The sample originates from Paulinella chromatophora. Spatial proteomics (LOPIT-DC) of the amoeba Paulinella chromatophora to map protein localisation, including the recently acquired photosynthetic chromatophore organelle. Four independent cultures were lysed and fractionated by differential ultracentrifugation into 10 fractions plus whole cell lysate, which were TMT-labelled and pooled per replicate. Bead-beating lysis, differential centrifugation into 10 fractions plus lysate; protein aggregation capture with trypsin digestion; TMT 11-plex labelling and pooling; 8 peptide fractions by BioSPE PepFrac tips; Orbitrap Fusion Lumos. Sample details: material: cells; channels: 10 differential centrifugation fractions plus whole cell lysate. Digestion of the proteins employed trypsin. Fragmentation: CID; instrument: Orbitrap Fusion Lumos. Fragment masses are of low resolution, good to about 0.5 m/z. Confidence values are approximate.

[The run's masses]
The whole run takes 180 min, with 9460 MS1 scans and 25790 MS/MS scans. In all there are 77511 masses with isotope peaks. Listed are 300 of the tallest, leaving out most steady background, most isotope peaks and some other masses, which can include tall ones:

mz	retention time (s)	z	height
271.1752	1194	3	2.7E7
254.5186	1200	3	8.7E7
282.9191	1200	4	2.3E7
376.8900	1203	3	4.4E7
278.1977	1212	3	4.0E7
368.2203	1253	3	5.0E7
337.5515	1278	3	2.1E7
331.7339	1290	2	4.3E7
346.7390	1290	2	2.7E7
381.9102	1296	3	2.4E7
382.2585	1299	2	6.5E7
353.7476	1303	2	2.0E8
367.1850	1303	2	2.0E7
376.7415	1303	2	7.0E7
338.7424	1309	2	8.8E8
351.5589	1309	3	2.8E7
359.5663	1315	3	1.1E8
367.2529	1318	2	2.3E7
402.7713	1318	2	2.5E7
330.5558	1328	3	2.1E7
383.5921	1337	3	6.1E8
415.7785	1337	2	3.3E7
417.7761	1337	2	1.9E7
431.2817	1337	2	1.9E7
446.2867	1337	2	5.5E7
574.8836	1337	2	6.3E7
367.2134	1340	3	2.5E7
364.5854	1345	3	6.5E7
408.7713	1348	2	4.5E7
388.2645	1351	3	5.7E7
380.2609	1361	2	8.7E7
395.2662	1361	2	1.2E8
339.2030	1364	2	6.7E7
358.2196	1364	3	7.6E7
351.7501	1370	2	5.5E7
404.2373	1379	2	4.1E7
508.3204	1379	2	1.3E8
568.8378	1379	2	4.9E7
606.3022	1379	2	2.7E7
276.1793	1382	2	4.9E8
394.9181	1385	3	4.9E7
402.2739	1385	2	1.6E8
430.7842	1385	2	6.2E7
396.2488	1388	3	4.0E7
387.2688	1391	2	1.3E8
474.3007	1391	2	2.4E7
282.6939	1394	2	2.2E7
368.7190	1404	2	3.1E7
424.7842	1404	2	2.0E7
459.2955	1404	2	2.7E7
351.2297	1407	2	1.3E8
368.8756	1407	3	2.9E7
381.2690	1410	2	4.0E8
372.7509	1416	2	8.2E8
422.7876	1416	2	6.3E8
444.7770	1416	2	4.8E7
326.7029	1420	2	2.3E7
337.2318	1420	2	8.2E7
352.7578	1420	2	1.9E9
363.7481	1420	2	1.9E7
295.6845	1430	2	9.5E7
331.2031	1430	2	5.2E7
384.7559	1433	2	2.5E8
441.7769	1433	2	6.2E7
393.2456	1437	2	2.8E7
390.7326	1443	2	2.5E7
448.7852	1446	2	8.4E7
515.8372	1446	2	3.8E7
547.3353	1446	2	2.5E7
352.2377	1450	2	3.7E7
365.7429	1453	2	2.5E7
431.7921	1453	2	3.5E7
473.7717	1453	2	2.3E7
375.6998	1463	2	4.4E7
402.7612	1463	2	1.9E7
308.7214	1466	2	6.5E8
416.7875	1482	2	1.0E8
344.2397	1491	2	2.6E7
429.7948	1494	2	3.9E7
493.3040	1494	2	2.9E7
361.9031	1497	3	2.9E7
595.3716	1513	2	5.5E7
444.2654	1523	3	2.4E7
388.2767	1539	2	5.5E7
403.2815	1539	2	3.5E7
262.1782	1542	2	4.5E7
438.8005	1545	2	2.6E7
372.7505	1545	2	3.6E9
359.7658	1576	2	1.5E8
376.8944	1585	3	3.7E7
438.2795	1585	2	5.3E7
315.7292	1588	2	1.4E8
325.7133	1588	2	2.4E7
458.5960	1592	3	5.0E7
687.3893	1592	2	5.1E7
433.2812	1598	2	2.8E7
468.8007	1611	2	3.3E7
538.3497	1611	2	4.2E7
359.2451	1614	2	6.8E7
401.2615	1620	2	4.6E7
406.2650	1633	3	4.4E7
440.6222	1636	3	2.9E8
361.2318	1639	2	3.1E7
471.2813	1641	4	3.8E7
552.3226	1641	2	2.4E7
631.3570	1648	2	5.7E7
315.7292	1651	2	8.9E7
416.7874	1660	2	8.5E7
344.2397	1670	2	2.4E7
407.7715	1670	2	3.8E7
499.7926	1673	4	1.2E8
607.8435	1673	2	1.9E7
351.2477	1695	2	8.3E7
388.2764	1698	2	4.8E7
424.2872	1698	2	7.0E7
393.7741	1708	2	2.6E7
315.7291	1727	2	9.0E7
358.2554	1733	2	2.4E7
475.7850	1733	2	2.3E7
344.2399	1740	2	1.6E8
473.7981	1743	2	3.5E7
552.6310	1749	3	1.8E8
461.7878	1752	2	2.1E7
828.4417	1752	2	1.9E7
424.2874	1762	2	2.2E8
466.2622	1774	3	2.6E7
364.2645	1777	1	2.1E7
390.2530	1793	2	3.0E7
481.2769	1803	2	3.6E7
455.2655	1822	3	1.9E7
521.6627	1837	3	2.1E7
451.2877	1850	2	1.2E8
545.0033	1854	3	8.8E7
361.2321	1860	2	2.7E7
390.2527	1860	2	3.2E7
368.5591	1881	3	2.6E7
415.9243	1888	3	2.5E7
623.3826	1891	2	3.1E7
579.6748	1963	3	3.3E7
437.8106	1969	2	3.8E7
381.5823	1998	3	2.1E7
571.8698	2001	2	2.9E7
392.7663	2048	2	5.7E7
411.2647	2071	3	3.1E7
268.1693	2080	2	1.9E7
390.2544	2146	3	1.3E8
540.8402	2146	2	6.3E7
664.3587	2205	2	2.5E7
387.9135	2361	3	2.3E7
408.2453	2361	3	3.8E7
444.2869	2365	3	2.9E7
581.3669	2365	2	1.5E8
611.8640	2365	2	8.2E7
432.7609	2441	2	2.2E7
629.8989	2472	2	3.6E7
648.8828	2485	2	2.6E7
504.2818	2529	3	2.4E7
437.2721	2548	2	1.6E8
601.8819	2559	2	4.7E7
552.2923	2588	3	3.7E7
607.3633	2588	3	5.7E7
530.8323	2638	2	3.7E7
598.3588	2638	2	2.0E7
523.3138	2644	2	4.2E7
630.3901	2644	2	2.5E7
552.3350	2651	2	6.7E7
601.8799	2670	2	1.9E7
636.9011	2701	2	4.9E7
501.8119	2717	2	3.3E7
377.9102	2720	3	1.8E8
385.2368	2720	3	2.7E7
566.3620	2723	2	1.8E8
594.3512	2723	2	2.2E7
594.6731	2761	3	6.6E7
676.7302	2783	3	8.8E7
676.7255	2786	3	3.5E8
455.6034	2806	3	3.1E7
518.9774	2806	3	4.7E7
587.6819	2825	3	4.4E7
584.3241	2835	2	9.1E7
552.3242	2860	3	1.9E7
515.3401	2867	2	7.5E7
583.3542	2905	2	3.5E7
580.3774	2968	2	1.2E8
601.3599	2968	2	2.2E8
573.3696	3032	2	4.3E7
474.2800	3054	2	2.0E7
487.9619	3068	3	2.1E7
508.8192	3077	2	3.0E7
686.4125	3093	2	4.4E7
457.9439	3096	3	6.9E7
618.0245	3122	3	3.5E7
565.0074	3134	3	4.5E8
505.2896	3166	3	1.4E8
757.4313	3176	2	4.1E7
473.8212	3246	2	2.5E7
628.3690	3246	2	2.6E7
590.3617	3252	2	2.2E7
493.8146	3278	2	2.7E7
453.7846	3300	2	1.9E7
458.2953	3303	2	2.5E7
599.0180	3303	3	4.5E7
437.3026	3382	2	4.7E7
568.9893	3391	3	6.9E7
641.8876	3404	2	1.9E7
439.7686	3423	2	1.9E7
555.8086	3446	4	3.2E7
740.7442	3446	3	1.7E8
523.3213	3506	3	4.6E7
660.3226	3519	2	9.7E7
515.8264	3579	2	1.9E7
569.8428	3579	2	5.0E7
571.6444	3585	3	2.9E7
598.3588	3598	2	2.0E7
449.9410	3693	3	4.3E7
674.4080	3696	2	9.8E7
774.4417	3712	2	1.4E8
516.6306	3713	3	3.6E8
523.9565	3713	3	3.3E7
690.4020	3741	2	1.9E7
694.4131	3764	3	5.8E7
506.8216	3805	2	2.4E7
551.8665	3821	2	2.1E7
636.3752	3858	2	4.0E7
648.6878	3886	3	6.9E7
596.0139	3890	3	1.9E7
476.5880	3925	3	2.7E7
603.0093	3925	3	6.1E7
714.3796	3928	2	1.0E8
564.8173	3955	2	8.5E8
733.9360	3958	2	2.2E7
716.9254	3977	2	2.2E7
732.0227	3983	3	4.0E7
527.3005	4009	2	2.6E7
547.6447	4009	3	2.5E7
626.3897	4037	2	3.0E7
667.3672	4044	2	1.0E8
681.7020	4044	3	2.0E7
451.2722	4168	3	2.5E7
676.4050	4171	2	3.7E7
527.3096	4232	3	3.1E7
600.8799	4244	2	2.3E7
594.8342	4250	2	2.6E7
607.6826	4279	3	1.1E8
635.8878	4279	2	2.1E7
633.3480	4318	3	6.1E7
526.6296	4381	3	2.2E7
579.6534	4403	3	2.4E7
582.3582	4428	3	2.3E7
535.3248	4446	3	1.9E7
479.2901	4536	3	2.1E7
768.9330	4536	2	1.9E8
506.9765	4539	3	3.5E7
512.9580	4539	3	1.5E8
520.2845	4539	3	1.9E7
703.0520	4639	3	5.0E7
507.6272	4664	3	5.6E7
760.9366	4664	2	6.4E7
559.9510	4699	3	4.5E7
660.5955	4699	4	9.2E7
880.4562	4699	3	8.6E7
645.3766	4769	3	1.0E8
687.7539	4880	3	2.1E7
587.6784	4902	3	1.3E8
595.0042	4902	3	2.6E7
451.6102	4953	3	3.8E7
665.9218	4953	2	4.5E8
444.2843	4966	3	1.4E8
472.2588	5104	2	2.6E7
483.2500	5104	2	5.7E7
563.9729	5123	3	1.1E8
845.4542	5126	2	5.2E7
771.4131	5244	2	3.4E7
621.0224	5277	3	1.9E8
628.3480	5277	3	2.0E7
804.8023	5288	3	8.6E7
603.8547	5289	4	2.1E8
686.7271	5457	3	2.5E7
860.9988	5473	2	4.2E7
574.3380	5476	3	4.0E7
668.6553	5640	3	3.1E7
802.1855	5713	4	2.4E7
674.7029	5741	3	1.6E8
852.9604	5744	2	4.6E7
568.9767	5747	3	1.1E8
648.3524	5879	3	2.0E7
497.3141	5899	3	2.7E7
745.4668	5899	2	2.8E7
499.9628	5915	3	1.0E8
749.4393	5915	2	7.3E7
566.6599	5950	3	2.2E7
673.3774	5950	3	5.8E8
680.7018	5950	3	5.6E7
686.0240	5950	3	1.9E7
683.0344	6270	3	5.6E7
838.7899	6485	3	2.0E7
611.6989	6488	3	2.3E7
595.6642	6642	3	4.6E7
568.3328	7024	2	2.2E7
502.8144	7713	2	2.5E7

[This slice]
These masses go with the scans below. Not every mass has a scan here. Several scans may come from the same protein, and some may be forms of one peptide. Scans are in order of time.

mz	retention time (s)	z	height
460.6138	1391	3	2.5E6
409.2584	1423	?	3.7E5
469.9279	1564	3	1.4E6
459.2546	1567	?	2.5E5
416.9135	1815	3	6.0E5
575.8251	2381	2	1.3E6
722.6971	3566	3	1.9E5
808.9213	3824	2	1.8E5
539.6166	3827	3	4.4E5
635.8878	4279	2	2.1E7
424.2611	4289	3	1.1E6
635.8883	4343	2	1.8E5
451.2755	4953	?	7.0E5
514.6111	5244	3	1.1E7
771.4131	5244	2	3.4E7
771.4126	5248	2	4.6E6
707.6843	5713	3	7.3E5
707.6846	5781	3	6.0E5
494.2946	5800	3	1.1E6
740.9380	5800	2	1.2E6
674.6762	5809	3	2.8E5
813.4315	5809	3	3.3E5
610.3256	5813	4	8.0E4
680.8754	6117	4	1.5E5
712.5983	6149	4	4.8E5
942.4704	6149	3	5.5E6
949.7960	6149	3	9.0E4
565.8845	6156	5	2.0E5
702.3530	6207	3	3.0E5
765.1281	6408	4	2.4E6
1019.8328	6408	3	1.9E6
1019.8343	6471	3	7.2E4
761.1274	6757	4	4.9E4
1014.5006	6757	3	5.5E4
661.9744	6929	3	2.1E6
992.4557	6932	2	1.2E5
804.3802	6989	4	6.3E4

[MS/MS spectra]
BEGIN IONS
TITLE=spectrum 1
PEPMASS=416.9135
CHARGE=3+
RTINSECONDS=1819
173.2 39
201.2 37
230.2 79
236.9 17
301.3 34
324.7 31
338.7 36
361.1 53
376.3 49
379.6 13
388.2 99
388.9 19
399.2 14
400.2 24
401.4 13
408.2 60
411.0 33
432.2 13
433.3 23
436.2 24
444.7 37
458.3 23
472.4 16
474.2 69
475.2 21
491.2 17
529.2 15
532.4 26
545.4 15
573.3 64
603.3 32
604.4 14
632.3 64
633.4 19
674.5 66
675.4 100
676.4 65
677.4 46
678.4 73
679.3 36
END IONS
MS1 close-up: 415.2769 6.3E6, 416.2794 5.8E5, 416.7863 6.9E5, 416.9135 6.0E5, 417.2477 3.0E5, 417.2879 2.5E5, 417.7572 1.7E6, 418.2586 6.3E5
Top candidate: NK[TMT6plex]GFVLGER
Confidence: near certain, 98%
Source protein: Photosystem II assembly protein Ycf48 (ycf48, B1X4R0, Paulinella chromatophora)
Peak labels: 236.9 -> b2^2, 338.7 -> b4^2, 361.1 -> y3, 388.2 -> b5^2, 411.0 -> p-18^3, 444.7 -> b6^2, 472.4 -> b2, 474.2 -> y4, 475.2 -> y4 iso1, 529.2 -> b3, 573.3 -> y5

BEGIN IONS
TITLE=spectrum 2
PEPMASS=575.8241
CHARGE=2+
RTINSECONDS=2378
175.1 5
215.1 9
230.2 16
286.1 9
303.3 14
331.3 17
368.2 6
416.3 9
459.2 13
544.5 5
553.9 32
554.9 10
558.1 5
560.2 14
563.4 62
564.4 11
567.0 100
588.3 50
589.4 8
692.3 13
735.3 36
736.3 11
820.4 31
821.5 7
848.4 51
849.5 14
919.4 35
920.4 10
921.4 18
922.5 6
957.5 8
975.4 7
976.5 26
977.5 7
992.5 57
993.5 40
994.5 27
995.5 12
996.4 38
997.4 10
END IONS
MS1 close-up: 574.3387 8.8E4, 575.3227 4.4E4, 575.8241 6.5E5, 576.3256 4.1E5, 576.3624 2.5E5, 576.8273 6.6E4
Top candidate: [TMT6plex]-TQEFLAGR
Confidence: near certain, 99%
Source protein: 6-phosphogluconate dehydrogenase, decarboxylating (gnd, B1X451, Paulinella chromatophora)
Peak labels: 175.1 -> y1, 215.1 -> y2-17, 286.1 -> y3-17, 303.3 -> a1 or y3, 331.3 -> b1, 416.3 -> y4, 459.2 -> b2, 560.2 -> a3, 563.4 -> y5, 564.4 -> y5 iso1, 567.0 -> p-18^2, 588.3 -> b3, 589.4 -> b3 iso1, 692.3 -> y6, 735.3 -> b4, 736.3 -> b4 iso1, 820.4 -> y7, 821.5 -> y7 iso1, 848.4 -> b5, 849.5 -> b5 iso1, 919.4 -> b6, 920.4 -> b6 iso1, 976.5 -> b7, 977.5 -> b7 iso1

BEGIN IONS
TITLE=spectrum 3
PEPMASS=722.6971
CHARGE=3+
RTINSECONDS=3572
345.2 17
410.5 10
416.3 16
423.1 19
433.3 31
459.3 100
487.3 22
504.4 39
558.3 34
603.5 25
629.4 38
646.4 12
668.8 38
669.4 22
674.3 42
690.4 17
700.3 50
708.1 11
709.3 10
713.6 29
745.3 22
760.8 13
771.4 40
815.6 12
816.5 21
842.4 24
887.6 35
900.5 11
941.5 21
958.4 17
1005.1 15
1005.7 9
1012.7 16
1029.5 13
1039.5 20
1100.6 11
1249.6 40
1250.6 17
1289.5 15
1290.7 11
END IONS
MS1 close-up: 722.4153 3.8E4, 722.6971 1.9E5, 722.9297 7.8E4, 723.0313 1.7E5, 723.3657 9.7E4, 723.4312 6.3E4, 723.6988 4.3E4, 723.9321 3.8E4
Top candidate: [TMT6plex]-TWERDPIGSGEATNFTR
Confidence: toss-up, 55%
Runners-up: none of these - toss-up, 45%
Source protein: Photosystem II assembly protein Ycf48 (ycf48, B1X4R0, Paulinella chromatophora), if the peptide is right
Peak labels: 423.1 -> y3, 459.3 -> b5^2, 646.4 -> b3, 760.8 -> y14^2, 815.6 -> b13^2, 816.5 -> y15-18^2, 900.5 -> b5-17, 1039.5 -> y10, 1249.6 -> y12, 1250.6 -> y12 iso1

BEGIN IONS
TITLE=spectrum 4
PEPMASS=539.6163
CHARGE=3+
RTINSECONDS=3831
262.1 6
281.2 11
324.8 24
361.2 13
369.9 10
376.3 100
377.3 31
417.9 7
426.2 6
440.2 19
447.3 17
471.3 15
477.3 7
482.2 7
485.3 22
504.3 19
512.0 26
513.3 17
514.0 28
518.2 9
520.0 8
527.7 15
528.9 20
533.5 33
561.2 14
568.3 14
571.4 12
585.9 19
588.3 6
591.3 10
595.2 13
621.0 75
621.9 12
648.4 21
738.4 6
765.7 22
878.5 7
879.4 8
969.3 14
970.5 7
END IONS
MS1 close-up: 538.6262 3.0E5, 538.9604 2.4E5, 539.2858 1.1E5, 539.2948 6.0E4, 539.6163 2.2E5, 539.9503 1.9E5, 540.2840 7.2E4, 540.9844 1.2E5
Top candidate: NFGYIGM[Oxidation]GISGGAK[TMT6plex]
Confidence: near certain, 99%
Source protein: 6-phosphogluconate dehydrogenase, decarboxylating (gnd, B1X451, Paulinella chromatophora)
Peak labels: 262.1 -> b2, 281.2 -> y4^2, 324.8 -> y5^2, 376.3 -> y1, 377.3 -> y1 iso1, 447.3 -> y2, 482.2 -> b4, 485.3 -> b9^2, 504.3 -> y3, 512.0 -> y9^2, 528.9 -> b10^2, 533.5 -> p-18^3, 561.2 -> y4, 568.3 -> y10^2, 585.9 -> b12^2, 595.2 -> b5, 621.0 -> b13^2, 648.4 -> y5, 969.3 -> b9, 970.5 -> b9 iso1

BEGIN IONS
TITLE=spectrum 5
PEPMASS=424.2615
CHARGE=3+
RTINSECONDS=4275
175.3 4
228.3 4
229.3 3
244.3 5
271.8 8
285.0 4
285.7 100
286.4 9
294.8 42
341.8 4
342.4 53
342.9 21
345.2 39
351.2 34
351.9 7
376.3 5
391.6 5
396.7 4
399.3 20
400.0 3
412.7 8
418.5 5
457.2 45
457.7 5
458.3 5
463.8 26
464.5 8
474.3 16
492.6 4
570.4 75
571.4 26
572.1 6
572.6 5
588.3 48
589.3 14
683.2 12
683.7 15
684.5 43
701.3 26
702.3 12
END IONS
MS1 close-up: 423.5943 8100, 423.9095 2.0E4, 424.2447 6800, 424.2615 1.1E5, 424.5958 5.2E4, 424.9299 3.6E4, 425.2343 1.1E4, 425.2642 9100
Top candidate: [TMT6plex]-NILLNEGLR
Confidence: near certain, 99%
Source protein: Photosystem II D2 protein (psbD1, B1X3H4, Paulinella chromatophora)
Peak labels: 175.3 -> y1, 285.7 -> b3^2 or y5-18^2, 294.8 -> y5^2, 342.4 -> b4^2, 345.2 -> y3, 351.2 -> y6^2, 399.3 -> b5^2, 457.2 -> b2, 463.8 -> b6^2, 464.5 -> y8^2, 474.3 -> y4, 570.4 -> b3, 571.4 -> b3 iso1, 588.3 -> y5, 589.3 -> y5 iso1, 701.3 -> y6, 702.3 -> y6 iso1

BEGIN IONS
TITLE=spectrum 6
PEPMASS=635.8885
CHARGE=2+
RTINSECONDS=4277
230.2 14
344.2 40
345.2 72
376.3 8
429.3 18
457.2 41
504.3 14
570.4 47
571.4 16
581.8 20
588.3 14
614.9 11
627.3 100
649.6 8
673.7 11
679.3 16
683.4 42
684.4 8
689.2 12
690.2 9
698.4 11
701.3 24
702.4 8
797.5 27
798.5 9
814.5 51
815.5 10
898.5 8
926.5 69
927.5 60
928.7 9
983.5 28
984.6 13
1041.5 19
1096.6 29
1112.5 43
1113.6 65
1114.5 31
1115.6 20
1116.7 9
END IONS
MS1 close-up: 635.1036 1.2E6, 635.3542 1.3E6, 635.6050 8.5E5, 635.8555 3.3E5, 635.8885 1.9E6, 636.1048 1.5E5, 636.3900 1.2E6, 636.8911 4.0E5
The same neutral mass as scan 5, at another charge and at about the same time. Shared peaks include scan 5's b2, b3, y3, y5 and y6.
Top candidate: [TMT6plex]-NILLNEGLR
Confidence: near certain, 99%
Source protein: Photosystem II D2 protein (psbD1, B1X3H4, Paulinella chromatophora)
Peak labels: 344.2 -> b1, 345.2 -> y3, 429.3 -> a2, 457.2 -> b2, 570.4 -> b3, 571.4 -> b3 iso1, 588.3 -> y5, 627.3 -> p-18^2, 683.4 -> b4, 684.4 -> b4 iso1, 701.3 -> y6, 702.4 -> y6 iso1, 797.5 -> b5, 798.5 -> b5 iso1, 814.5 -> y7, 815.5 -> y7 iso1, 898.5 -> a6, 926.5 -> b6, 927.5 -> y8, 928.7 -> y8 iso1, 983.5 -> b7, 984.6 -> b7 iso1, 1096.6 -> b8

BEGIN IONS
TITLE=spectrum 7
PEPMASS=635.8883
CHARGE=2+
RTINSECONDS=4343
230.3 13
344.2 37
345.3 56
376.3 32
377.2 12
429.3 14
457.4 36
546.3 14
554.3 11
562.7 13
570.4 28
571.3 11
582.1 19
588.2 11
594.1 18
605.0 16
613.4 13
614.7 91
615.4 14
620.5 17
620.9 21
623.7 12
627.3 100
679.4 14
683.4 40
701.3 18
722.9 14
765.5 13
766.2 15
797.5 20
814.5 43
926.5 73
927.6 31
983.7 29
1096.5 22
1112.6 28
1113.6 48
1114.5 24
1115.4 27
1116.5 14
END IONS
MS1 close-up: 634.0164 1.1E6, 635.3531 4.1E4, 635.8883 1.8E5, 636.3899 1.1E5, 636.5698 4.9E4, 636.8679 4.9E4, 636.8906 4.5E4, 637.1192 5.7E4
Same precursor as scan 6. The peaks in common include that scan's b5, b6, b7, y3, y5, y6, y7 and y8.
Top candidate: [TMT6plex]-NILLNEGLR
Confidence: near certain, 99%
Source protein: Photosystem II D2 protein (psbD1, B1X3H4, Paulinella chromatophora)
Peak labels: 344.2 -> b1, 345.3 -> y3, 429.3 -> a2, 457.4 -> b2, 570.4 -> b3, 588.2 -> y5, 627.3 -> p-18^2, 683.4 -> b4, 701.3 -> y6, 797.5 -> b5, 814.5 -> y7, 926.5 -> b6, 927.6 -> y8, 983.7 -> b7

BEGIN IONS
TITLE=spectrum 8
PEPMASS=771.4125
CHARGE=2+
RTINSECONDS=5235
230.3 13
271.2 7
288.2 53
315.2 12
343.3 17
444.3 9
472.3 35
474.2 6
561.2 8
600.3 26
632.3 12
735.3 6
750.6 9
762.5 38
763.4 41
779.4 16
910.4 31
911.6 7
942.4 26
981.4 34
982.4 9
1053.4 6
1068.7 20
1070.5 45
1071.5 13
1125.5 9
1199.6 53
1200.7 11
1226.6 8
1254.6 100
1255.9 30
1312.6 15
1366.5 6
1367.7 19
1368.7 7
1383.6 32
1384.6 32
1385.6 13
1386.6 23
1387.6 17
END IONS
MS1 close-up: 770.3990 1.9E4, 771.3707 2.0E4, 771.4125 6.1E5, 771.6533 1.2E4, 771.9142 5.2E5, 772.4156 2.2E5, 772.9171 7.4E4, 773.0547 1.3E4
Top candidate: [TMT6plex]-LEQYFASGELR
Confidence: near certain, 99%
Source protein: Allophycocyanin, beta subunit (apcB, B1X3X6, Paulinella chromatophora)
Peak labels: 271.2 -> y2-17, 288.2 -> y2, 315.2 -> a1, 343.3 -> b1, 444.3 -> a2, 472.3 -> b2, 474.2 -> y4, 561.2 -> y5, 600.3 -> b3, 632.3 -> y6, 735.3 -> a4, 762.5 -> p-18^2, 763.4 -> b4, 779.4 -> y7, 910.4 -> b5, 911.6 -> b5 iso1, 942.4 -> y8, 981.4 -> b6, 982.4 -> b6 iso1, 1053.4 -> y9-17, 1068.7 -> b7, 1070.5 -> y9, 1071.5 -> y9 iso1, 1125.5 -> b8, 1199.6 -> y10, 1200.7 -> y10 iso1, 1226.6 -> a9, 1254.6 -> b9, 1367.7 -> b10, 1368.7 -> b10 iso1

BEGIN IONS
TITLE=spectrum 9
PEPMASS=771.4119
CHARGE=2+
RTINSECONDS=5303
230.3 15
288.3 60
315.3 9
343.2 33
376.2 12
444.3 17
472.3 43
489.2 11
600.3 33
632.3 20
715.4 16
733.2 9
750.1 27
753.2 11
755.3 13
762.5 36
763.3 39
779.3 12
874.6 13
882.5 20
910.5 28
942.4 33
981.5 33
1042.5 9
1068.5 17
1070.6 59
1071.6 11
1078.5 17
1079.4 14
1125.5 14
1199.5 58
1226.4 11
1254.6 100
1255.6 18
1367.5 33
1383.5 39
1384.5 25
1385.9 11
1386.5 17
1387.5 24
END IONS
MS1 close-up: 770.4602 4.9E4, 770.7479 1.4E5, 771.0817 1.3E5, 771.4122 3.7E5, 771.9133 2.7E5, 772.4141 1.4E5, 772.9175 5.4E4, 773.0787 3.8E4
The same precursor as scan 8. Shared peaks include scan 8's b9, b10, y2, y6, y7, y8, y9 and y10.
Top candidate: [TMT6plex]-LEQYFASGELR
Confidence: near certain, 99%
Source protein: Allophycocyanin, beta subunit (apcB, B1X3X6, Paulinella chromatophora)
Peak labels: 288.3 -> y2, 315.3 -> a1, 343.2 -> b1, 444.3 -> a2, 472.3 -> b2, 600.3 -> b3, 632.3 -> y6, 762.5 -> p-18^2, 763.3 -> b4, 779.3 -> y7, 910.5 -> b5, 942.4 -> y8, 981.5 -> b6, 1068.5 -> b7, 1070.6 -> y9, 1071.6 -> y9 iso1, 1125.5 -> b8, 1199.5 -> y10, 1254.6 -> b9, 1255.6 -> b9 iso1, 1367.5 -> b10

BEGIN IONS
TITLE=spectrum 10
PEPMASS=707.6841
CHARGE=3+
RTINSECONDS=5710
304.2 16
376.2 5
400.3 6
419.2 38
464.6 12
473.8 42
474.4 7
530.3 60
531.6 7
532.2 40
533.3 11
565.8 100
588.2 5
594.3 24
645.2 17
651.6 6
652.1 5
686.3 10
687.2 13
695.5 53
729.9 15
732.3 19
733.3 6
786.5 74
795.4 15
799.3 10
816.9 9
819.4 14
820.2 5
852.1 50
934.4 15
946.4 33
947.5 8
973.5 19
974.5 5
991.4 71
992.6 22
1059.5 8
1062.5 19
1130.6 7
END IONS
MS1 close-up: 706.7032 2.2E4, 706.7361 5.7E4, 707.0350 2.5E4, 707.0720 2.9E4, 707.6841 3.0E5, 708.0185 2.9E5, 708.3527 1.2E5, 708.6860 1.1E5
Top candidate: [TMT6plex]-YATYAM[Oxidation]LAGDSSILDER
Confidence: near certain, 99%
Source protein: Allophycocyanin, beta subunit (apcB, B1X3X6, Paulinella chromatophora)
Peak labels: 304.2 -> y2, 400.3 -> b5^2, 419.2 -> y3, 473.8 -> b6^2, 530.3 -> b7^2, 531.6 -> y10^2, 532.2 -> y4, 533.3 -> y4 iso1, 565.8 -> b8^2, 588.2 -> y11^2, 594.3 -> b9^2, 645.2 -> y5, 651.6 -> b10^2, 686.3 -> b11-18^2, 695.5 -> b11^2, 729.9 -> b12-18^2, 732.3 -> y6, 733.3 -> y6 iso1, 786.5 -> b13-18^2, 795.4 -> b13^2, 799.3 -> b5, 819.4 -> y7, 820.2 -> y7 iso1, 852.1 -> b14^2, 934.4 -> y8, 946.4 -> b6, 947.5 -> b6 iso1, 973.5 -> y9-18, 974.5 -> y9-18 iso1, 991.4 -> y9, 992.6 -> y9 iso1, 1059.5 -> b7, 1062.5 -> y10, 1130.6 -> b8

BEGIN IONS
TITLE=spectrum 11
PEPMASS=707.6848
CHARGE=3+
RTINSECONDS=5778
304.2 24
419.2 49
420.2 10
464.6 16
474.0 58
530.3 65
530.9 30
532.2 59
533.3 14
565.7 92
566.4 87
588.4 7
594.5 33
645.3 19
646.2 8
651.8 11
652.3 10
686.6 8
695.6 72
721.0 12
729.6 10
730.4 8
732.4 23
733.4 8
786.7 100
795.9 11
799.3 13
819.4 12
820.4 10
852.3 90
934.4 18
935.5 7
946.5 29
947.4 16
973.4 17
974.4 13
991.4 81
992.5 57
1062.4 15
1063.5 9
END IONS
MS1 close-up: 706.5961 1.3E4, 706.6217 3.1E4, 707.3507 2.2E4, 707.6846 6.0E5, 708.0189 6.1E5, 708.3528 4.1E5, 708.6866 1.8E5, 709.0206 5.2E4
Same precursor as scan 10. The peaks in common include scan 10's y4, y5, y6, y7, y8, y9, y10 and y11^2.
Top candidate: [TMT6plex]-YATYAM[Oxidation]LAGDSSILDER
Confidence: near certain, 99%
Source protein: Allophycocyanin, beta subunit (apcB, B1X3X6, Paulinella chromatophora)
Peak labels: 304.2 -> y2, 419.2 -> y3, 420.2 -> y3 iso1, 532.2 -> y4, 533.3 -> y4 iso1, 565.7 -> b8^2, 588.4 -> y11^2, 594.5 -> b9^2, 645.3 -> y5, 646.2 -> y5 iso1, 651.8 -> b10^2, 686.6 -> b11-18^2, 695.6 -> b11^2, 732.4 -> y6, 733.4 -> y6 iso1, 795.9 -> b13^2, 799.3 -> b5, 819.4 -> y7, 852.3 -> b14^2, 934.4 -> y8, 935.5 -> y8 iso1, 946.5 -> b6, 947.4 -> b6 iso1, 991.4 -> y9, 992.5 -> y9 iso1, 1062.4 -> y10, 1063.5 -> y10 iso1

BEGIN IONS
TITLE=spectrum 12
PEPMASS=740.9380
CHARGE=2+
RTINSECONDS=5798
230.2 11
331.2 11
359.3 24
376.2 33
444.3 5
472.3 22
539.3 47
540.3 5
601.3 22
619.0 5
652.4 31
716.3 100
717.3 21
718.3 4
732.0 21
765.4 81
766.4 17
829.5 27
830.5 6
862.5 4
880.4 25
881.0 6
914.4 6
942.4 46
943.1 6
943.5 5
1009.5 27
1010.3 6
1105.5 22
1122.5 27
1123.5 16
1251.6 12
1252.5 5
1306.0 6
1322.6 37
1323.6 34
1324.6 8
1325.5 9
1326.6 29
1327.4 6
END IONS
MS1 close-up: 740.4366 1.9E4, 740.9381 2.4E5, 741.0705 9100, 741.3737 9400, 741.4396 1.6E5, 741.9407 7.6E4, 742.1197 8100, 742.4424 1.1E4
Top candidate: [TMT6plex]-EIEDLLYK[TMT6plex]
Confidence: near certain, 99%
Source protein: 6-phosphogluconate dehydrogenase, decarboxylating (gnd, B1X451, Paulinella chromatophora)
Peak labels: 331.2 -> a1, 359.3 -> b1 or y1-17, 376.2 -> y1, 444.3 -> a2, 472.3 -> b2, 539.3 -> y2, 540.3 -> y2 iso1, 601.3 -> b3, 652.4 -> y3, 716.3 -> b4, 717.3 -> b4 iso1, 732.0 -> p-18^2, 765.4 -> y4, 766.4 -> y4 iso1, 829.5 -> b5, 830.5 -> b5 iso1, 862.5 -> y5-18, 880.4 -> y5, 942.4 -> b6, 1009.5 -> y6, 1010.3 -> y6 iso1, 1105.5 -> b7, 1122.5 -> y7, 1123.5 -> y7 iso1

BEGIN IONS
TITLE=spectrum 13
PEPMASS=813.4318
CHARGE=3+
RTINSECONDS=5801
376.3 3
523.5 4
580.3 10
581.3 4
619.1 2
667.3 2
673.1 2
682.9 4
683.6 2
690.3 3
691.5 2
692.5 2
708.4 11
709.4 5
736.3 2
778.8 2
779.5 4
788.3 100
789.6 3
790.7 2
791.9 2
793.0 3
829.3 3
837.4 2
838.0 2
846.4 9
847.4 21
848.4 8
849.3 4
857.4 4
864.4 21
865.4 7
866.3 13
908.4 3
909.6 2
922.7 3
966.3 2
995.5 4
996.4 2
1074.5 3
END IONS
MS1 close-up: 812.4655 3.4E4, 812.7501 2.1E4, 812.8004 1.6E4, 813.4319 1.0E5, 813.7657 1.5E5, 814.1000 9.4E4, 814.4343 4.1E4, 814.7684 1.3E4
Top candidate: ETYNSLGVPIGATVQSIQGM[Oxidation]K[TMT6plex]
Confidence: near certain, 99%
Source protein: Allophycocyanin, beta subunit (apcB, B1X3X6, Paulinella chromatophora)
Peak labels: 376.3 -> y1, 580.3 -> y3, 581.3 -> y3 iso1, 619.1 -> y9^2, 682.9 -> y11^2, 708.4 -> y4, 709.4 -> y4 iso1, 788.3 -> y13^2, 846.4 -> b8-18, 847.4 -> b8-17, 848.4 -> b8-17 iso1, 864.4 -> b8, 865.4 -> b8 iso1, 866.3 -> y15^2 or b17^2, 908.4 -> y6, 922.7 -> y16^2, 1074.5 -> b10

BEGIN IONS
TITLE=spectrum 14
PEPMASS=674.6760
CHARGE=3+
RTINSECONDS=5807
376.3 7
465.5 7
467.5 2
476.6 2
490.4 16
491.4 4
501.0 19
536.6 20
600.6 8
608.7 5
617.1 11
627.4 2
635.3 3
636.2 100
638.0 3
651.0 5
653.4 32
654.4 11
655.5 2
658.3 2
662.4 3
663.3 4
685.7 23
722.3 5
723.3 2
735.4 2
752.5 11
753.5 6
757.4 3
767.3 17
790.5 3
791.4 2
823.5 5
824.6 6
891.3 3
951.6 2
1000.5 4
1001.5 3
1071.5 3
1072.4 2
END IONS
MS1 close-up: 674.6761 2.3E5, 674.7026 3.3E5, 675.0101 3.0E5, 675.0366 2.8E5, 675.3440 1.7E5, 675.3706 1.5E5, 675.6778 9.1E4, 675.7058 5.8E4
Top candidate: LQSIGYQPDANLWM[Oxidation]ITR
Confidence: toss-up, 50%
Runners-up: none of these - toss-up, 50%
Source protein: Photosystem II assembly protein Ycf48 (ycf48, B1X4R0, Paulinella chromatophora), if the peptide is right
Peak labels: 617.1 -> y10^2, 651.0 -> b12^2, 662.4 -> b6, 722.3 -> y5, 723.3 -> y5 iso1, 790.5 -> b7, 791.4 -> b7 iso1

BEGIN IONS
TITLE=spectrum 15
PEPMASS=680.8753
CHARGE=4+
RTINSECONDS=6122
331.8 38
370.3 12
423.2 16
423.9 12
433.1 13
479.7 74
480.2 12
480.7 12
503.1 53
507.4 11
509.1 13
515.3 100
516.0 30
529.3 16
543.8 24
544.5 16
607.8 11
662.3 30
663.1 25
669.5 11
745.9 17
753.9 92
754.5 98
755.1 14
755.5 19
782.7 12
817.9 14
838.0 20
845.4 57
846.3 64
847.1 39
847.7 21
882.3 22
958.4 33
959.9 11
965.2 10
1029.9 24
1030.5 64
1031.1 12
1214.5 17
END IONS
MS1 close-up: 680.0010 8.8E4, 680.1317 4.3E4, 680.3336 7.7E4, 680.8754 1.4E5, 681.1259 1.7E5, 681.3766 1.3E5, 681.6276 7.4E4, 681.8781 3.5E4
Top candidate: [TMT6plex]-NEEGWIAGQPGLILHTINN[Deamidated]GK[TMT6plex]
Confidence: likely, 65%
Runners-up: [TMT6plex]-NEEGWIAGQPGLILHTIN[Deamidated]NGK[TMT6plex] - long shot, 20%
Same sequence; the site is what is uncertain.
Source protein: Photosystem II assembly protein Ycf48 (ycf48, B1X4R0, Paulinella chromatophora)
Peak labels (top candidate): 331.8 -> y4^2, 423.2 -> b5^2, 479.7 -> b6^2, 503.1 -> y12^3, 507.4 -> y7^2, 515.3 -> b7^2, 543.8 -> b8^2, 607.8 -> b9^2, 662.3 -> y4, 753.9 -> y12^2, 817.9 -> y13^2, 838.0 -> y14-17^2 or y14-18^2, 845.4 -> b5, 846.3 -> y14^2, 882.3 -> y15^2, 958.4 -> b6, 1030.5 -> b17^2, 1214.5 -> b9

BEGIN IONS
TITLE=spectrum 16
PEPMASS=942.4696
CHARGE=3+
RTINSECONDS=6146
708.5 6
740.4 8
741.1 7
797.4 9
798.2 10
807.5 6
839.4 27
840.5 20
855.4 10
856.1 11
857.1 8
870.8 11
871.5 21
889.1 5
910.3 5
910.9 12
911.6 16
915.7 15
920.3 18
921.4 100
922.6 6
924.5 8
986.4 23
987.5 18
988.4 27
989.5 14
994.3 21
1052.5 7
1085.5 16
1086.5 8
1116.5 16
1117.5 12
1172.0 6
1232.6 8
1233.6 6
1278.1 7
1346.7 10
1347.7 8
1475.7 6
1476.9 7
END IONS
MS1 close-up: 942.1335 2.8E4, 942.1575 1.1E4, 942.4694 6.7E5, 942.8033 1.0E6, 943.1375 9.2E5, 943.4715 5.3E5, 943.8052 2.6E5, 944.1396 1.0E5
Top candidate: [TMT6plex]-AWM[Oxidation]APADQPHENFVFPEEVLPR
Confidence: very likely, 90%
Source protein: Photosystem II D2 protein (psbD1, B1X3H4, Paulinella chromatophora)
Peak labels: 740.4 -> b11^2, 797.4 -> b12^2, 839.4 -> y7, 855.4 -> y14^2 or b6-18, 870.8 -> b13^2, 910.3 -> y15-18^2, 911.6 -> b14-18^2, 920.3 -> b14^2, 986.4 -> y8, 987.5 -> y8 iso1, 988.4 -> b7, 989.5 -> b7 iso1, 994.3 -> b15^2, 1085.5 -> y9, 1086.5 -> y9 iso1, 1116.5 -> b8, 1117.5 -> b8 iso1, 1172.0 -> b18^2, 1232.6 -> y10, 1233.6 -> y10 iso1, 1346.7 -> y11, 1347.7 -> y11 iso1, 1475.7 -> y12

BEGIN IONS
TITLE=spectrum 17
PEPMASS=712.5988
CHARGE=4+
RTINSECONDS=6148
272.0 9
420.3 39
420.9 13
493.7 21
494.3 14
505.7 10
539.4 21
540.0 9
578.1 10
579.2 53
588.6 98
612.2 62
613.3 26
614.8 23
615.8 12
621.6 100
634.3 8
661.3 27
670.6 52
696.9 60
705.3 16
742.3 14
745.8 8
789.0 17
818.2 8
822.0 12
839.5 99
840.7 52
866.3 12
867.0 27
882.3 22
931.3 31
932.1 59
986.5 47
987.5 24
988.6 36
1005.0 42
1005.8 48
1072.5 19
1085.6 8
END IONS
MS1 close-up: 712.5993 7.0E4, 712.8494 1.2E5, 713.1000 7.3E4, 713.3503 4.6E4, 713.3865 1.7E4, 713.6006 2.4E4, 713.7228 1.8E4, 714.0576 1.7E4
Compared with scan 16, the neutral mass is about 21.98 Da heavier. Recurring here: that scan's y7, y8 and y9. Moved by the same mass, divided by the ion's charge: that scan's b14^2 to 931.3, b15^2 to 1005.0.
Top candidate: [TMT6plex]-AWM[Oxidation]APADQPHENFVFPEEVLPR with a sodium ion in place of a proton (+21.982 Da) (unlocalised)
Confidence: very likely, 85%
Runners-up: none of these - long shot, 15%
Source protein: Photosystem II D2 protein (psbD1, B1X3H4, Paulinella chromatophora)
Peak labels: 272.0 -> y2, 420.3 -> y7^2, 493.7 -> y8^2, 578.1 -> y14^3, 634.3 -> b3, 705.3 -> b4, 742.3 -> y6, 818.2 -> y13^2, 839.5 -> y7, 840.7 -> y7 iso1, 866.3 -> y14^2, 882.3 -> b13^2, 931.3 -> b14^2, 986.5 -> y8, 987.5 -> y8 iso1, 1005.0 -> b15^2, 1072.5 -> y18^2, 1085.6 -> y9

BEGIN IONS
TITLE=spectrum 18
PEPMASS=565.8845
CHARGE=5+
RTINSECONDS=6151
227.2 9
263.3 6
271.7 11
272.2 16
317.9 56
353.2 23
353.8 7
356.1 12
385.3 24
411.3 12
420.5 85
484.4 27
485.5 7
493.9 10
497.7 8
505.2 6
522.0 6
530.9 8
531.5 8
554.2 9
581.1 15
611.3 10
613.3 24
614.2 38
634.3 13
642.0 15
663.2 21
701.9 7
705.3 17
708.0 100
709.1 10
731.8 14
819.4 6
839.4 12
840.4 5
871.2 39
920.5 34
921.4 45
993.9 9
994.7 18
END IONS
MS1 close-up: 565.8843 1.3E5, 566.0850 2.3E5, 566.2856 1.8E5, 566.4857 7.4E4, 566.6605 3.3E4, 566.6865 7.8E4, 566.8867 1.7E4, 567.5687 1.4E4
Same neutral mass as scan 16, in a different charge state and at about the same time. The peaks in common include scan 16's b13^2, b14^2, b15^2 and y7.
Top candidate: [TMT6plex]-AWM[Oxidation]APADQPHENFVFPEEVLPR
Confidence: very likely, 85%
Runners-up: none of these - long shot, 15%
Source protein: Photosystem II D2 protein (psbD1, B1X3H4, Paulinella chromatophora)
Peak labels: 272.2 -> y2, 317.9 -> b3^2, 353.2 -> b4^2, 385.3 -> y3, 420.5 -> y7^2, 484.4 -> y4, 485.5 -> y4 iso1, 493.9 -> y8^2, 613.3 -> y5, 634.3 -> b3, 705.3 -> b4, 708.0 -> y18^3, 839.4 -> y7, 840.4 -> y7 iso1, 871.2 -> b13^2, 920.5 -> b14^2, 993.9 -> b15^2

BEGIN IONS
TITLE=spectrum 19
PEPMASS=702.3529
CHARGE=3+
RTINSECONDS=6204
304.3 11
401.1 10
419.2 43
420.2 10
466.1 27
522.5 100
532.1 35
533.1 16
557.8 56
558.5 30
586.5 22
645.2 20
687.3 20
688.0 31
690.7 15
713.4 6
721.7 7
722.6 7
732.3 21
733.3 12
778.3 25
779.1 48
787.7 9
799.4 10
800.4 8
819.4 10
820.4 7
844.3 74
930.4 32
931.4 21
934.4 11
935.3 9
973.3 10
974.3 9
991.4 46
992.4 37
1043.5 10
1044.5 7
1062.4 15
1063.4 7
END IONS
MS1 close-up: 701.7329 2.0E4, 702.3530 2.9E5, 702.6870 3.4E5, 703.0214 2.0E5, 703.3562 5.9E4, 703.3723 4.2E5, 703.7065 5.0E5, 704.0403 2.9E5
Compared with scan 10, this peptide measures about 15.99 Da lighter. The peaks in common include that scan's y3, y4, y5, y6, y7, y8, y9 and y10. Shifted by that mass, divided by the ion's charge: that scan's b6 to 930.4, b7 to 1043.5, b8^2 to 557.8, b9^2 to 586.5, b11^2 to 687.3.
Top candidate: [TMT6plex]-YATYAMLAGDSSILDER
Confidence: near certain, 99%
Source protein: Allophycocyanin, beta subunit (apcB, B1X3X6, Paulinella chromatophora)
Peak labels: 401.1 -> y3-18, 419.2 -> y3, 420.2 -> y3 iso1, 532.1 -> y4, 533.1 -> y4 iso1, 557.8 -> b8^2, 586.5 -> b9^2, 645.2 -> y5, 687.3 -> b11^2, 721.7 -> b12-18^2, 732.3 -> y6, 733.3 -> y6 iso1, 778.3 -> b13-18^2, 787.7 -> b13^2, 799.4 -> b5, 819.4 -> y7, 844.3 -> b14^2, 930.4 -> b6, 931.4 -> b6 iso1, 934.4 -> y8, 935.3 -> y8 iso1, 991.4 -> y9, 992.4 -> y9 iso1, 1043.5 -> b7, 1062.4 -> y10, 1063.4 -> y10 iso1

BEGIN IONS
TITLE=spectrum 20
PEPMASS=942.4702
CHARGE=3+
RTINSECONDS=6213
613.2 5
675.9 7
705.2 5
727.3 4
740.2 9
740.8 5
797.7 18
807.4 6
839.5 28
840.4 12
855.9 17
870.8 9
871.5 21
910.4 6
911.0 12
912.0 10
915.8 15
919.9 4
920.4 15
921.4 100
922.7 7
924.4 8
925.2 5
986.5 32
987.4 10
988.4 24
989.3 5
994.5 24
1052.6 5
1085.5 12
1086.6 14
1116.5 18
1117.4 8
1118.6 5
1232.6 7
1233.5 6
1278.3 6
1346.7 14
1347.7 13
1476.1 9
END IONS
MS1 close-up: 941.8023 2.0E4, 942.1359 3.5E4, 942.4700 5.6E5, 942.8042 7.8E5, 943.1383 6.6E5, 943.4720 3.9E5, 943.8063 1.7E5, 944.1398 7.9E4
Same precursor as scan 16. The peaks in common include that scan's b13^2, b14^2, b15^2, y7, y8, y9, y10 and y11.
Top candidate: [TMT6plex]-AWM[Oxidation]APADQPHENFVFPEEVLPR
Confidence: very likely, 85%
Runners-up: none of these - long shot, 15%
Source protein: Photosystem II D2 protein (psbD1, B1X3H4, Paulinella chromatophora)
Peak labels: 675.9 -> b10^2, 740.2 -> b11^2, 797.7 -> b12^2, 839.5 -> y7, 840.4 -> y7 iso1, 855.9 -> y14^2, 870.8 -> b13^2, 910.4 -> y15-18^2, 920.4 -> b14^2, 986.5 -> y8, 987.4 -> y8 iso1, 988.4 -> b7, 989.3 -> b7 iso1, 994.5 -> b15^2, 1085.5 -> y9, 1116.5 -> b8, 1117.4 -> b8 iso1, 1232.6 -> y10, 1233.5 -> y10 iso1, 1346.7 -> y11, 1347.7 -> y11 iso1

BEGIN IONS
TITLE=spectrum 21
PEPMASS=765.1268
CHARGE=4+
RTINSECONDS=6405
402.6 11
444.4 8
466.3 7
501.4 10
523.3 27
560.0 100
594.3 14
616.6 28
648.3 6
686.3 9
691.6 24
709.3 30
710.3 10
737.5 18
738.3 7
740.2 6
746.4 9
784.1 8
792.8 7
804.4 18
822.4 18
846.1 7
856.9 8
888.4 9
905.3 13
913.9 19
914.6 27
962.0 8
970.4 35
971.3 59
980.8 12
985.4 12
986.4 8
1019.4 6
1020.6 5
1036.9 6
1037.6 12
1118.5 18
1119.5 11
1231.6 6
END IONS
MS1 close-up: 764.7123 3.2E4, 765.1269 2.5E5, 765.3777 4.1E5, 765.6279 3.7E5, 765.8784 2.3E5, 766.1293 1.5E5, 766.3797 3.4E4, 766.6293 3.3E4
Top candidate: [TMT6plex]-M[Oxidation]QDAITNVINQSDVQGLYLDAGSM[Oxidation]GR
Confidence: near certain, 99%
Source protein: Allophycocyanin, beta subunit (apcB, B1X3X6, Paulinella chromatophora)
Peak labels: 466.3 -> y4, 523.3 -> y5, 560.0 -> b8^2, 594.3 -> y6, 616.6 -> b9^2, 709.3 -> y7, 710.3 -> y7 iso1, 737.5 -> b11^2, 784.1 -> y15-18^2, 792.8 -> y15^2, 804.4 -> b5, 822.4 -> y8, 856.9 -> y16^2, 888.4 -> b6-17 or b14^2, 913.9 -> y17^2, 970.4 -> y18^2, 971.3 -> b16-18^2, 980.8 -> b16^2, 985.4 -> y9, 986.4 -> y9 iso1, 1019.4 -> b7, 1231.6 -> b9

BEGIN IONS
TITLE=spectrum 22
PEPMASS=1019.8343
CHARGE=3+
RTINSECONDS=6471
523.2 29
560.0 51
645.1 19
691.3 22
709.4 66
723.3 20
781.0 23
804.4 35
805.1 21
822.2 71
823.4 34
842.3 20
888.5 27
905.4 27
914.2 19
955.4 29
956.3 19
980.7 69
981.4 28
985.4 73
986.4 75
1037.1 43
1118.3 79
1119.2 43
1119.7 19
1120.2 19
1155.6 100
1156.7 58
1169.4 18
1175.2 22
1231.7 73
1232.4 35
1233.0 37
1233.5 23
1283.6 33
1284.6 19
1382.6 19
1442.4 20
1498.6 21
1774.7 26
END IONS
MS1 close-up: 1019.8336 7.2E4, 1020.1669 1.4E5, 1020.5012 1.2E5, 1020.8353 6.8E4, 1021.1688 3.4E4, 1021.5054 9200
The same neutral mass as scan 21, at another charge. Shared peaks include scan 21's b8^2, b9, b16^2, y5, y7, y8, y9 and y17^2.
Top candidate: [TMT6plex]-M[Oxidation]QDAITNVINQSDVQGLYLDAGSM[Oxidation]GR
Confidence: very likely, 90%
Source protein: Allophycocyanin, beta subunit (apcB, B1X3X6, Paulinella chromatophora)
Peak labels: 523.2 -> y5, 560.0 -> b8^2, 691.3 -> b4, 709.4 -> y7, 781.0 -> b12^2, 804.4 -> b5, 822.2 -> y8, 823.4 -> y8 iso1, 905.4 -> b6, 914.2 -> y17^2, 980.7 -> b16^2, 985.4 -> y9, 1037.1 -> b17^2, 1118.3 -> b18^2 or b8, 1155.6 -> y11, 1156.7 -> y11 iso1, 1175.2 -> b19^2 or y22-18^2, 1231.7 -> b9, 1233.0 -> b20^2, 1283.6 -> y12, 1284.6 -> y12 iso1, 1382.6 -> y13, 1442.4 -> b25^2, 1774.7 -> b14

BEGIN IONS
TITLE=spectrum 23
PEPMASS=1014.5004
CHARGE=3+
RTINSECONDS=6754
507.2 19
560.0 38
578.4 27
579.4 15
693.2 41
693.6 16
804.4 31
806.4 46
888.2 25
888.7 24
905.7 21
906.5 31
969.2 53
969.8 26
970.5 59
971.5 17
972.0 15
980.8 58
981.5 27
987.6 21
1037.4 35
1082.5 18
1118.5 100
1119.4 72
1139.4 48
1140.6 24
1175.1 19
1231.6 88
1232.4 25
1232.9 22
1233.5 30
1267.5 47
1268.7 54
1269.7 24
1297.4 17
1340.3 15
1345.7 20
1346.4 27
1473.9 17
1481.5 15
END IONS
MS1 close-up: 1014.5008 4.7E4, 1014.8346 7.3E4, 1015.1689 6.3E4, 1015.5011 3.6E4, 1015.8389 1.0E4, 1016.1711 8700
Compared with scan 21, the neutral mass is about 16.00 Da lighter. Recurring here: that scan's b5, b9 and b16^2. Moved by the same mass: that scan's y5 to 507.2, y6 to 578.4, y7 to 693.2, y8 to 806.4, y9 to 969.2.
Top candidate: [TMT6plex]-M[Oxidation]QDAITNVINQSDVQGLYLDAGSMGR
Confidence: near certain, 99%
Source protein: Allophycocyanin, beta subunit (apcB, B1X3X6, Paulinella chromatophora)
Peak labels: 507.2 -> y5, 578.4 -> y6, 693.2 -> y7, 804.4 -> b5, 806.4 -> y8, 888.2 -> b14^2, 905.7 -> y17^2 or b6, 969.2 -> y9, 980.8 -> b16^2, 1037.4 -> b17^2, 1082.5 -> y10, 1118.5 -> b8 or b18^2, 1139.4 -> y11, 1140.6 -> y11 iso1, 1175.1 -> b19^2, 1231.6 -> b9, 1232.4 -> b9 iso1, 1232.9 -> b20^2, 1267.5 -> y12, 1340.3 -> b23^2, 1345.7 -> b10, 1473.9 -> b11, 1481.5 -> y14

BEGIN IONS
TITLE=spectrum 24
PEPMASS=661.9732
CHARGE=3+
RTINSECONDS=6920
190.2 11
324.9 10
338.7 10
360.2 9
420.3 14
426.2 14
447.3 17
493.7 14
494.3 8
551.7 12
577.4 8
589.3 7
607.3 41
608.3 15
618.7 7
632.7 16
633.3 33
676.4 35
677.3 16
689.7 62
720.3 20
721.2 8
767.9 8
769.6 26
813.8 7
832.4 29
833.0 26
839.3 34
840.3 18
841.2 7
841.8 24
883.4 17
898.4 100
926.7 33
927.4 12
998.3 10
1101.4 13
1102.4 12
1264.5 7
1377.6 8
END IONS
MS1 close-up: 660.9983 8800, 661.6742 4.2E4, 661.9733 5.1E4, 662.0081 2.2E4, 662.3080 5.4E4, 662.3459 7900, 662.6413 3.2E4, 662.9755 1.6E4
Top candidate: [TMT6plex]-EM[Oxidation]AVYFDYIC[Carbamidomethyl]SGLGN
Confidence: near certain, 99%
Source protein: Allophycocyanin, beta subunit (apcB, B1X3X6, Paulinella chromatophora)
Peak labels: 190.2 -> y2, 338.7 -> b4^2, 360.2 -> y4, 420.3 -> b5^2, 447.3 -> y5, 493.7 -> b6^2, 551.7 -> b7^2, 577.4 -> b3, 589.3 -> y6-18, 607.3 -> y6, 608.3 -> y6 iso1, 632.7 -> b8^2, 676.4 -> b4, 677.3 -> b4 iso1, 689.7 -> b9^2, 720.3 -> y7, 721.2 -> y7 iso1, 769.6 -> b10^2, 832.4 -> b12-18^2, 839.3 -> b5, 840.3 -> b5 iso1, 841.8 -> b12^2, 883.4 -> y8, 898.4 -> b13^2, 926.7 -> b14^2, 998.3 -> y9, 1101.4 -> b7, 1264.5 -> b8, 1377.6 -> b9

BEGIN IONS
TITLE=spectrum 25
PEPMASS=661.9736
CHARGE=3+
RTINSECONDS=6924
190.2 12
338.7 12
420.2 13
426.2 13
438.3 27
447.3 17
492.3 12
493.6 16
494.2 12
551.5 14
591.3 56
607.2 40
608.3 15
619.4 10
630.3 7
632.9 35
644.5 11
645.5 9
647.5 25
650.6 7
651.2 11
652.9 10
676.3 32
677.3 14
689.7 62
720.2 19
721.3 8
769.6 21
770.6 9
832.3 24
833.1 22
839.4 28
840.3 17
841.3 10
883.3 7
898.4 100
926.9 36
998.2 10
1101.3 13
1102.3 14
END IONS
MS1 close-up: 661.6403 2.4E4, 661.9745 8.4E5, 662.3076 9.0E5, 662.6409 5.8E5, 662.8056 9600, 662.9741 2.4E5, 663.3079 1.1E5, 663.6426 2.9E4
Same precursor as scan 24 and at about the same time. The peaks in common include scan 24's b13^2, b14^2, y2, y5, y6, y7, y8 and y9.
Top candidate: [TMT6plex]-EM[Oxidation]AVYFDYIC[Carbamidomethyl]SGLGN
Confidence: near certain, 99%
Source protein: Allophycocyanin, beta subunit (apcB, B1X3X6, Paulinella chromatophora)
Peak labels: 190.2 -> y2, 447.3 -> y5, 551.5 -> b7^2, 607.2 -> y6, 608.3 -> y6 iso1, 632.9 -> b8^2, 676.3 -> b4, 677.3 -> b4 iso1, 689.7 -> b9^2, 720.2 -> y7, 721.3 -> y7 iso1, 769.6 -> b10^2, 832.3 -> b12-18^2, 839.4 -> b5, 840.3 -> b5 iso1, 883.3 -> y8, 898.4 -> b13^2, 926.9 -> b14^2, 998.2 -> y9, 1101.3 -> b7

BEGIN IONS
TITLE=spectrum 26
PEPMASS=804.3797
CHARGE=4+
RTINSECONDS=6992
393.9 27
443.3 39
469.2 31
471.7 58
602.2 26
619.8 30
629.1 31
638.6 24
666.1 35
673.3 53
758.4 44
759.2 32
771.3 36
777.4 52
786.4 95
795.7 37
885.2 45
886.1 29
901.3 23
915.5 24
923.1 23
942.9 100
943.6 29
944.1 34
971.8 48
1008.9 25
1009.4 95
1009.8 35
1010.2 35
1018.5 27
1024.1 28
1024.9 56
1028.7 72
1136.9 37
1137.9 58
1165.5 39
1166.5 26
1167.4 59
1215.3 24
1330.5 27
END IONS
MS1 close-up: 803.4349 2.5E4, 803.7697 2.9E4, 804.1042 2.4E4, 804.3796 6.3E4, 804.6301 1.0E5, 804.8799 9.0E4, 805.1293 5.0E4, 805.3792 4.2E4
Top candidate: [TMT6plex]-EATAALVGPDAGREM[Oxidation]AVYFDYIC[Carbamidomethyl]SGLGN with a sodium ion in place of a proton (+21.982 Da); the site is not settled
Confidence: toss-up, 40%
Runners-up: none of these - toss-up, 60%
Source protein: Allophycocyanin, beta subunit (apcB, B1X3X6, Paulinella chromatophora), if the peptide is right
Peak labels: 393.9 -> b6^2, 602.2 -> b4, 673.3 -> b5, 786.4 -> b6, 942.9 -> b17^2, 1024.9 -> b18^2, 1136.9 -> y20^2, 1165.5 -> y21^2, 1167.4 -> y10, 1215.3 -> y22^2, 1330.5 -> y11

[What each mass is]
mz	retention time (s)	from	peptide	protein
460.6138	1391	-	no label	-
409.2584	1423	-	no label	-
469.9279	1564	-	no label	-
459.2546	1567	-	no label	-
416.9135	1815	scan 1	NK[TMT6plex]GFVLGER	ycf48
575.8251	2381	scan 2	[TMT6plex]-TQEFLAGR	gnd
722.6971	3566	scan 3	[TMT6plex]-TWERDPIGSGEATNFTR (uncertain)	ycf48, if the peptide is right
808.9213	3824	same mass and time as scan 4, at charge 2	NFGYIGM[Oxidation]GISGGAK[TMT6plex]	gnd
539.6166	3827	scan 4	NFGYIGM[Oxidation]GISGGAK[TMT6plex]	gnd
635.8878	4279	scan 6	[TMT6plex]-NILLNEGLR	psbD1
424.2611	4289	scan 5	[TMT6plex]-NILLNEGLR	psbD1
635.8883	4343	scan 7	[TMT6plex]-NILLNEGLR	psbD1
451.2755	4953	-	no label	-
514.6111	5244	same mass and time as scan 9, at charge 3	[TMT6plex]-LEQYFASGELR	apcB
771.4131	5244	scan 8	[TMT6plex]-LEQYFASGELR	apcB
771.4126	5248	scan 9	[TMT6plex]-LEQYFASGELR	apcB
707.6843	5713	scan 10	[TMT6plex]-YATYAM[Oxidation]LAGDSSILDER	apcB
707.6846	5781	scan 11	[TMT6plex]-YATYAM[Oxidation]LAGDSSILDER	apcB
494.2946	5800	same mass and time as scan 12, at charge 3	[TMT6plex]-EIEDLLYK[TMT6plex]	gnd
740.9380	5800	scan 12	[TMT6plex]-EIEDLLYK[TMT6plex]	gnd
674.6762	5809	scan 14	LQSIGYQPDANLWM[Oxidation]ITR (uncertain)	ycf48, if the peptide is right
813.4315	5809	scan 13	ETYNSLGVPIGATVQSIQGM[Oxidation]K[TMT6plex]	apcB
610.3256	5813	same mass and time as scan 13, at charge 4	ETYNSLGVPIGATVQSIQGM[Oxidation]K[TMT6plex]	apcB
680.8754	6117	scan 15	[TMT6plex]-NEEGWIAGQPGLILHTINN[Deamidated]GK[TMT6plex] (site uncertain)	ycf48
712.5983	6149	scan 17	[TMT6plex]-AWM[Oxidation]APADQPHENFVFPEEVLPR and a sodium ion in place of a proton (+21.982 Da), position not fixed by the fragments	psbD1
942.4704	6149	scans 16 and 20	[TMT6plex]-AWM[Oxidation]APADQPHENFVFPEEVLPR	psbD1
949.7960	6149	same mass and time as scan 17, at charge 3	[TMT6plex]-AWM[Oxidation]APADQPHENFVFPEEVLPR and a sodium ion in place of a proton (+21.982 Da), position not fixed by the fragments	psbD1
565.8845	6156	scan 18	[TMT6plex]-AWM[Oxidation]APADQPHENFVFPEEVLPR	psbD1
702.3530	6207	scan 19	[TMT6plex]-YATYAMLAGDSSILDER	apcB
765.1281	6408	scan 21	[TMT6plex]-M[Oxidation]QDAITNVINQSDVQGLYLDAGSM[Oxidation]GR	apcB
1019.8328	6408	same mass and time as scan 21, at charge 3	[TMT6plex]-M[Oxidation]QDAITNVINQSDVQGLYLDAGSM[Oxidation]GR	apcB
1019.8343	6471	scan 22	[TMT6plex]-M[Oxidation]QDAITNVINQSDVQGLYLDAGSM[Oxidation]GR	apcB
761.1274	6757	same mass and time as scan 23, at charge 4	[TMT6plex]-M[Oxidation]QDAITNVINQSDVQGLYLDAGSMGR	apcB
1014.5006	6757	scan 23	[TMT6plex]-M[Oxidation]QDAITNVINQSDVQGLYLDAGSMGR	apcB
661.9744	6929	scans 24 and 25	[TMT6plex]-EM[Oxidation]AVYFDYIC[Carbamidomethyl]SGLGN	apcB
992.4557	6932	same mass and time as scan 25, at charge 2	[TMT6plex]-EM[Oxidation]AVYFDYIC[Carbamidomethyl]SGLGN	apcB
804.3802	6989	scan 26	[TMT6plex]-EATAALVGPDAGREM[Oxidation]AVYFDYIC[Carbamidomethyl]SGLGN with a sodium ion in place of a proton (+21.982 Da); the site is not settled (only a guess)	apcB, if the peptide is right

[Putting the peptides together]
- Scans 1 and 15: 2 peptides of Photosystem II assembly protein Ycf48 (ycf48, B1X4R0, Paulinella chromatophora). These scans cover residues 103-123 and 318-326 of its 336 residues. Scans 3 and 14 may belong here too.
- Scans 2, 4 and 12: 3 peptides of 6-phosphogluconate dehydrogenase, decarboxylating (gnd, B1X451, Paulinella chromatophora). These scans cover residues 39-46, 120-133 and 152-159 of its 472 residues.
- Scans 5, 6, 7, 16, 17, 18 and 20: 2 peptides of Photosystem II D2 protein (psbD1, B1X3H4, Paulinella chromatophora). These scans cover residues 318-348 of its 352 residues.
- Scans 8, 9, 10, 11, 13, 19, 21, 22, 23, 24 and 25: 5 peptides of Allophycocyanin, beta subunit (apcB, B1X3X6, Paulinella chromatophora). These scans cover residues 1-37, 91-107, 114-134 and 148-162 of its 162 residues. Scan 26 may belong here too.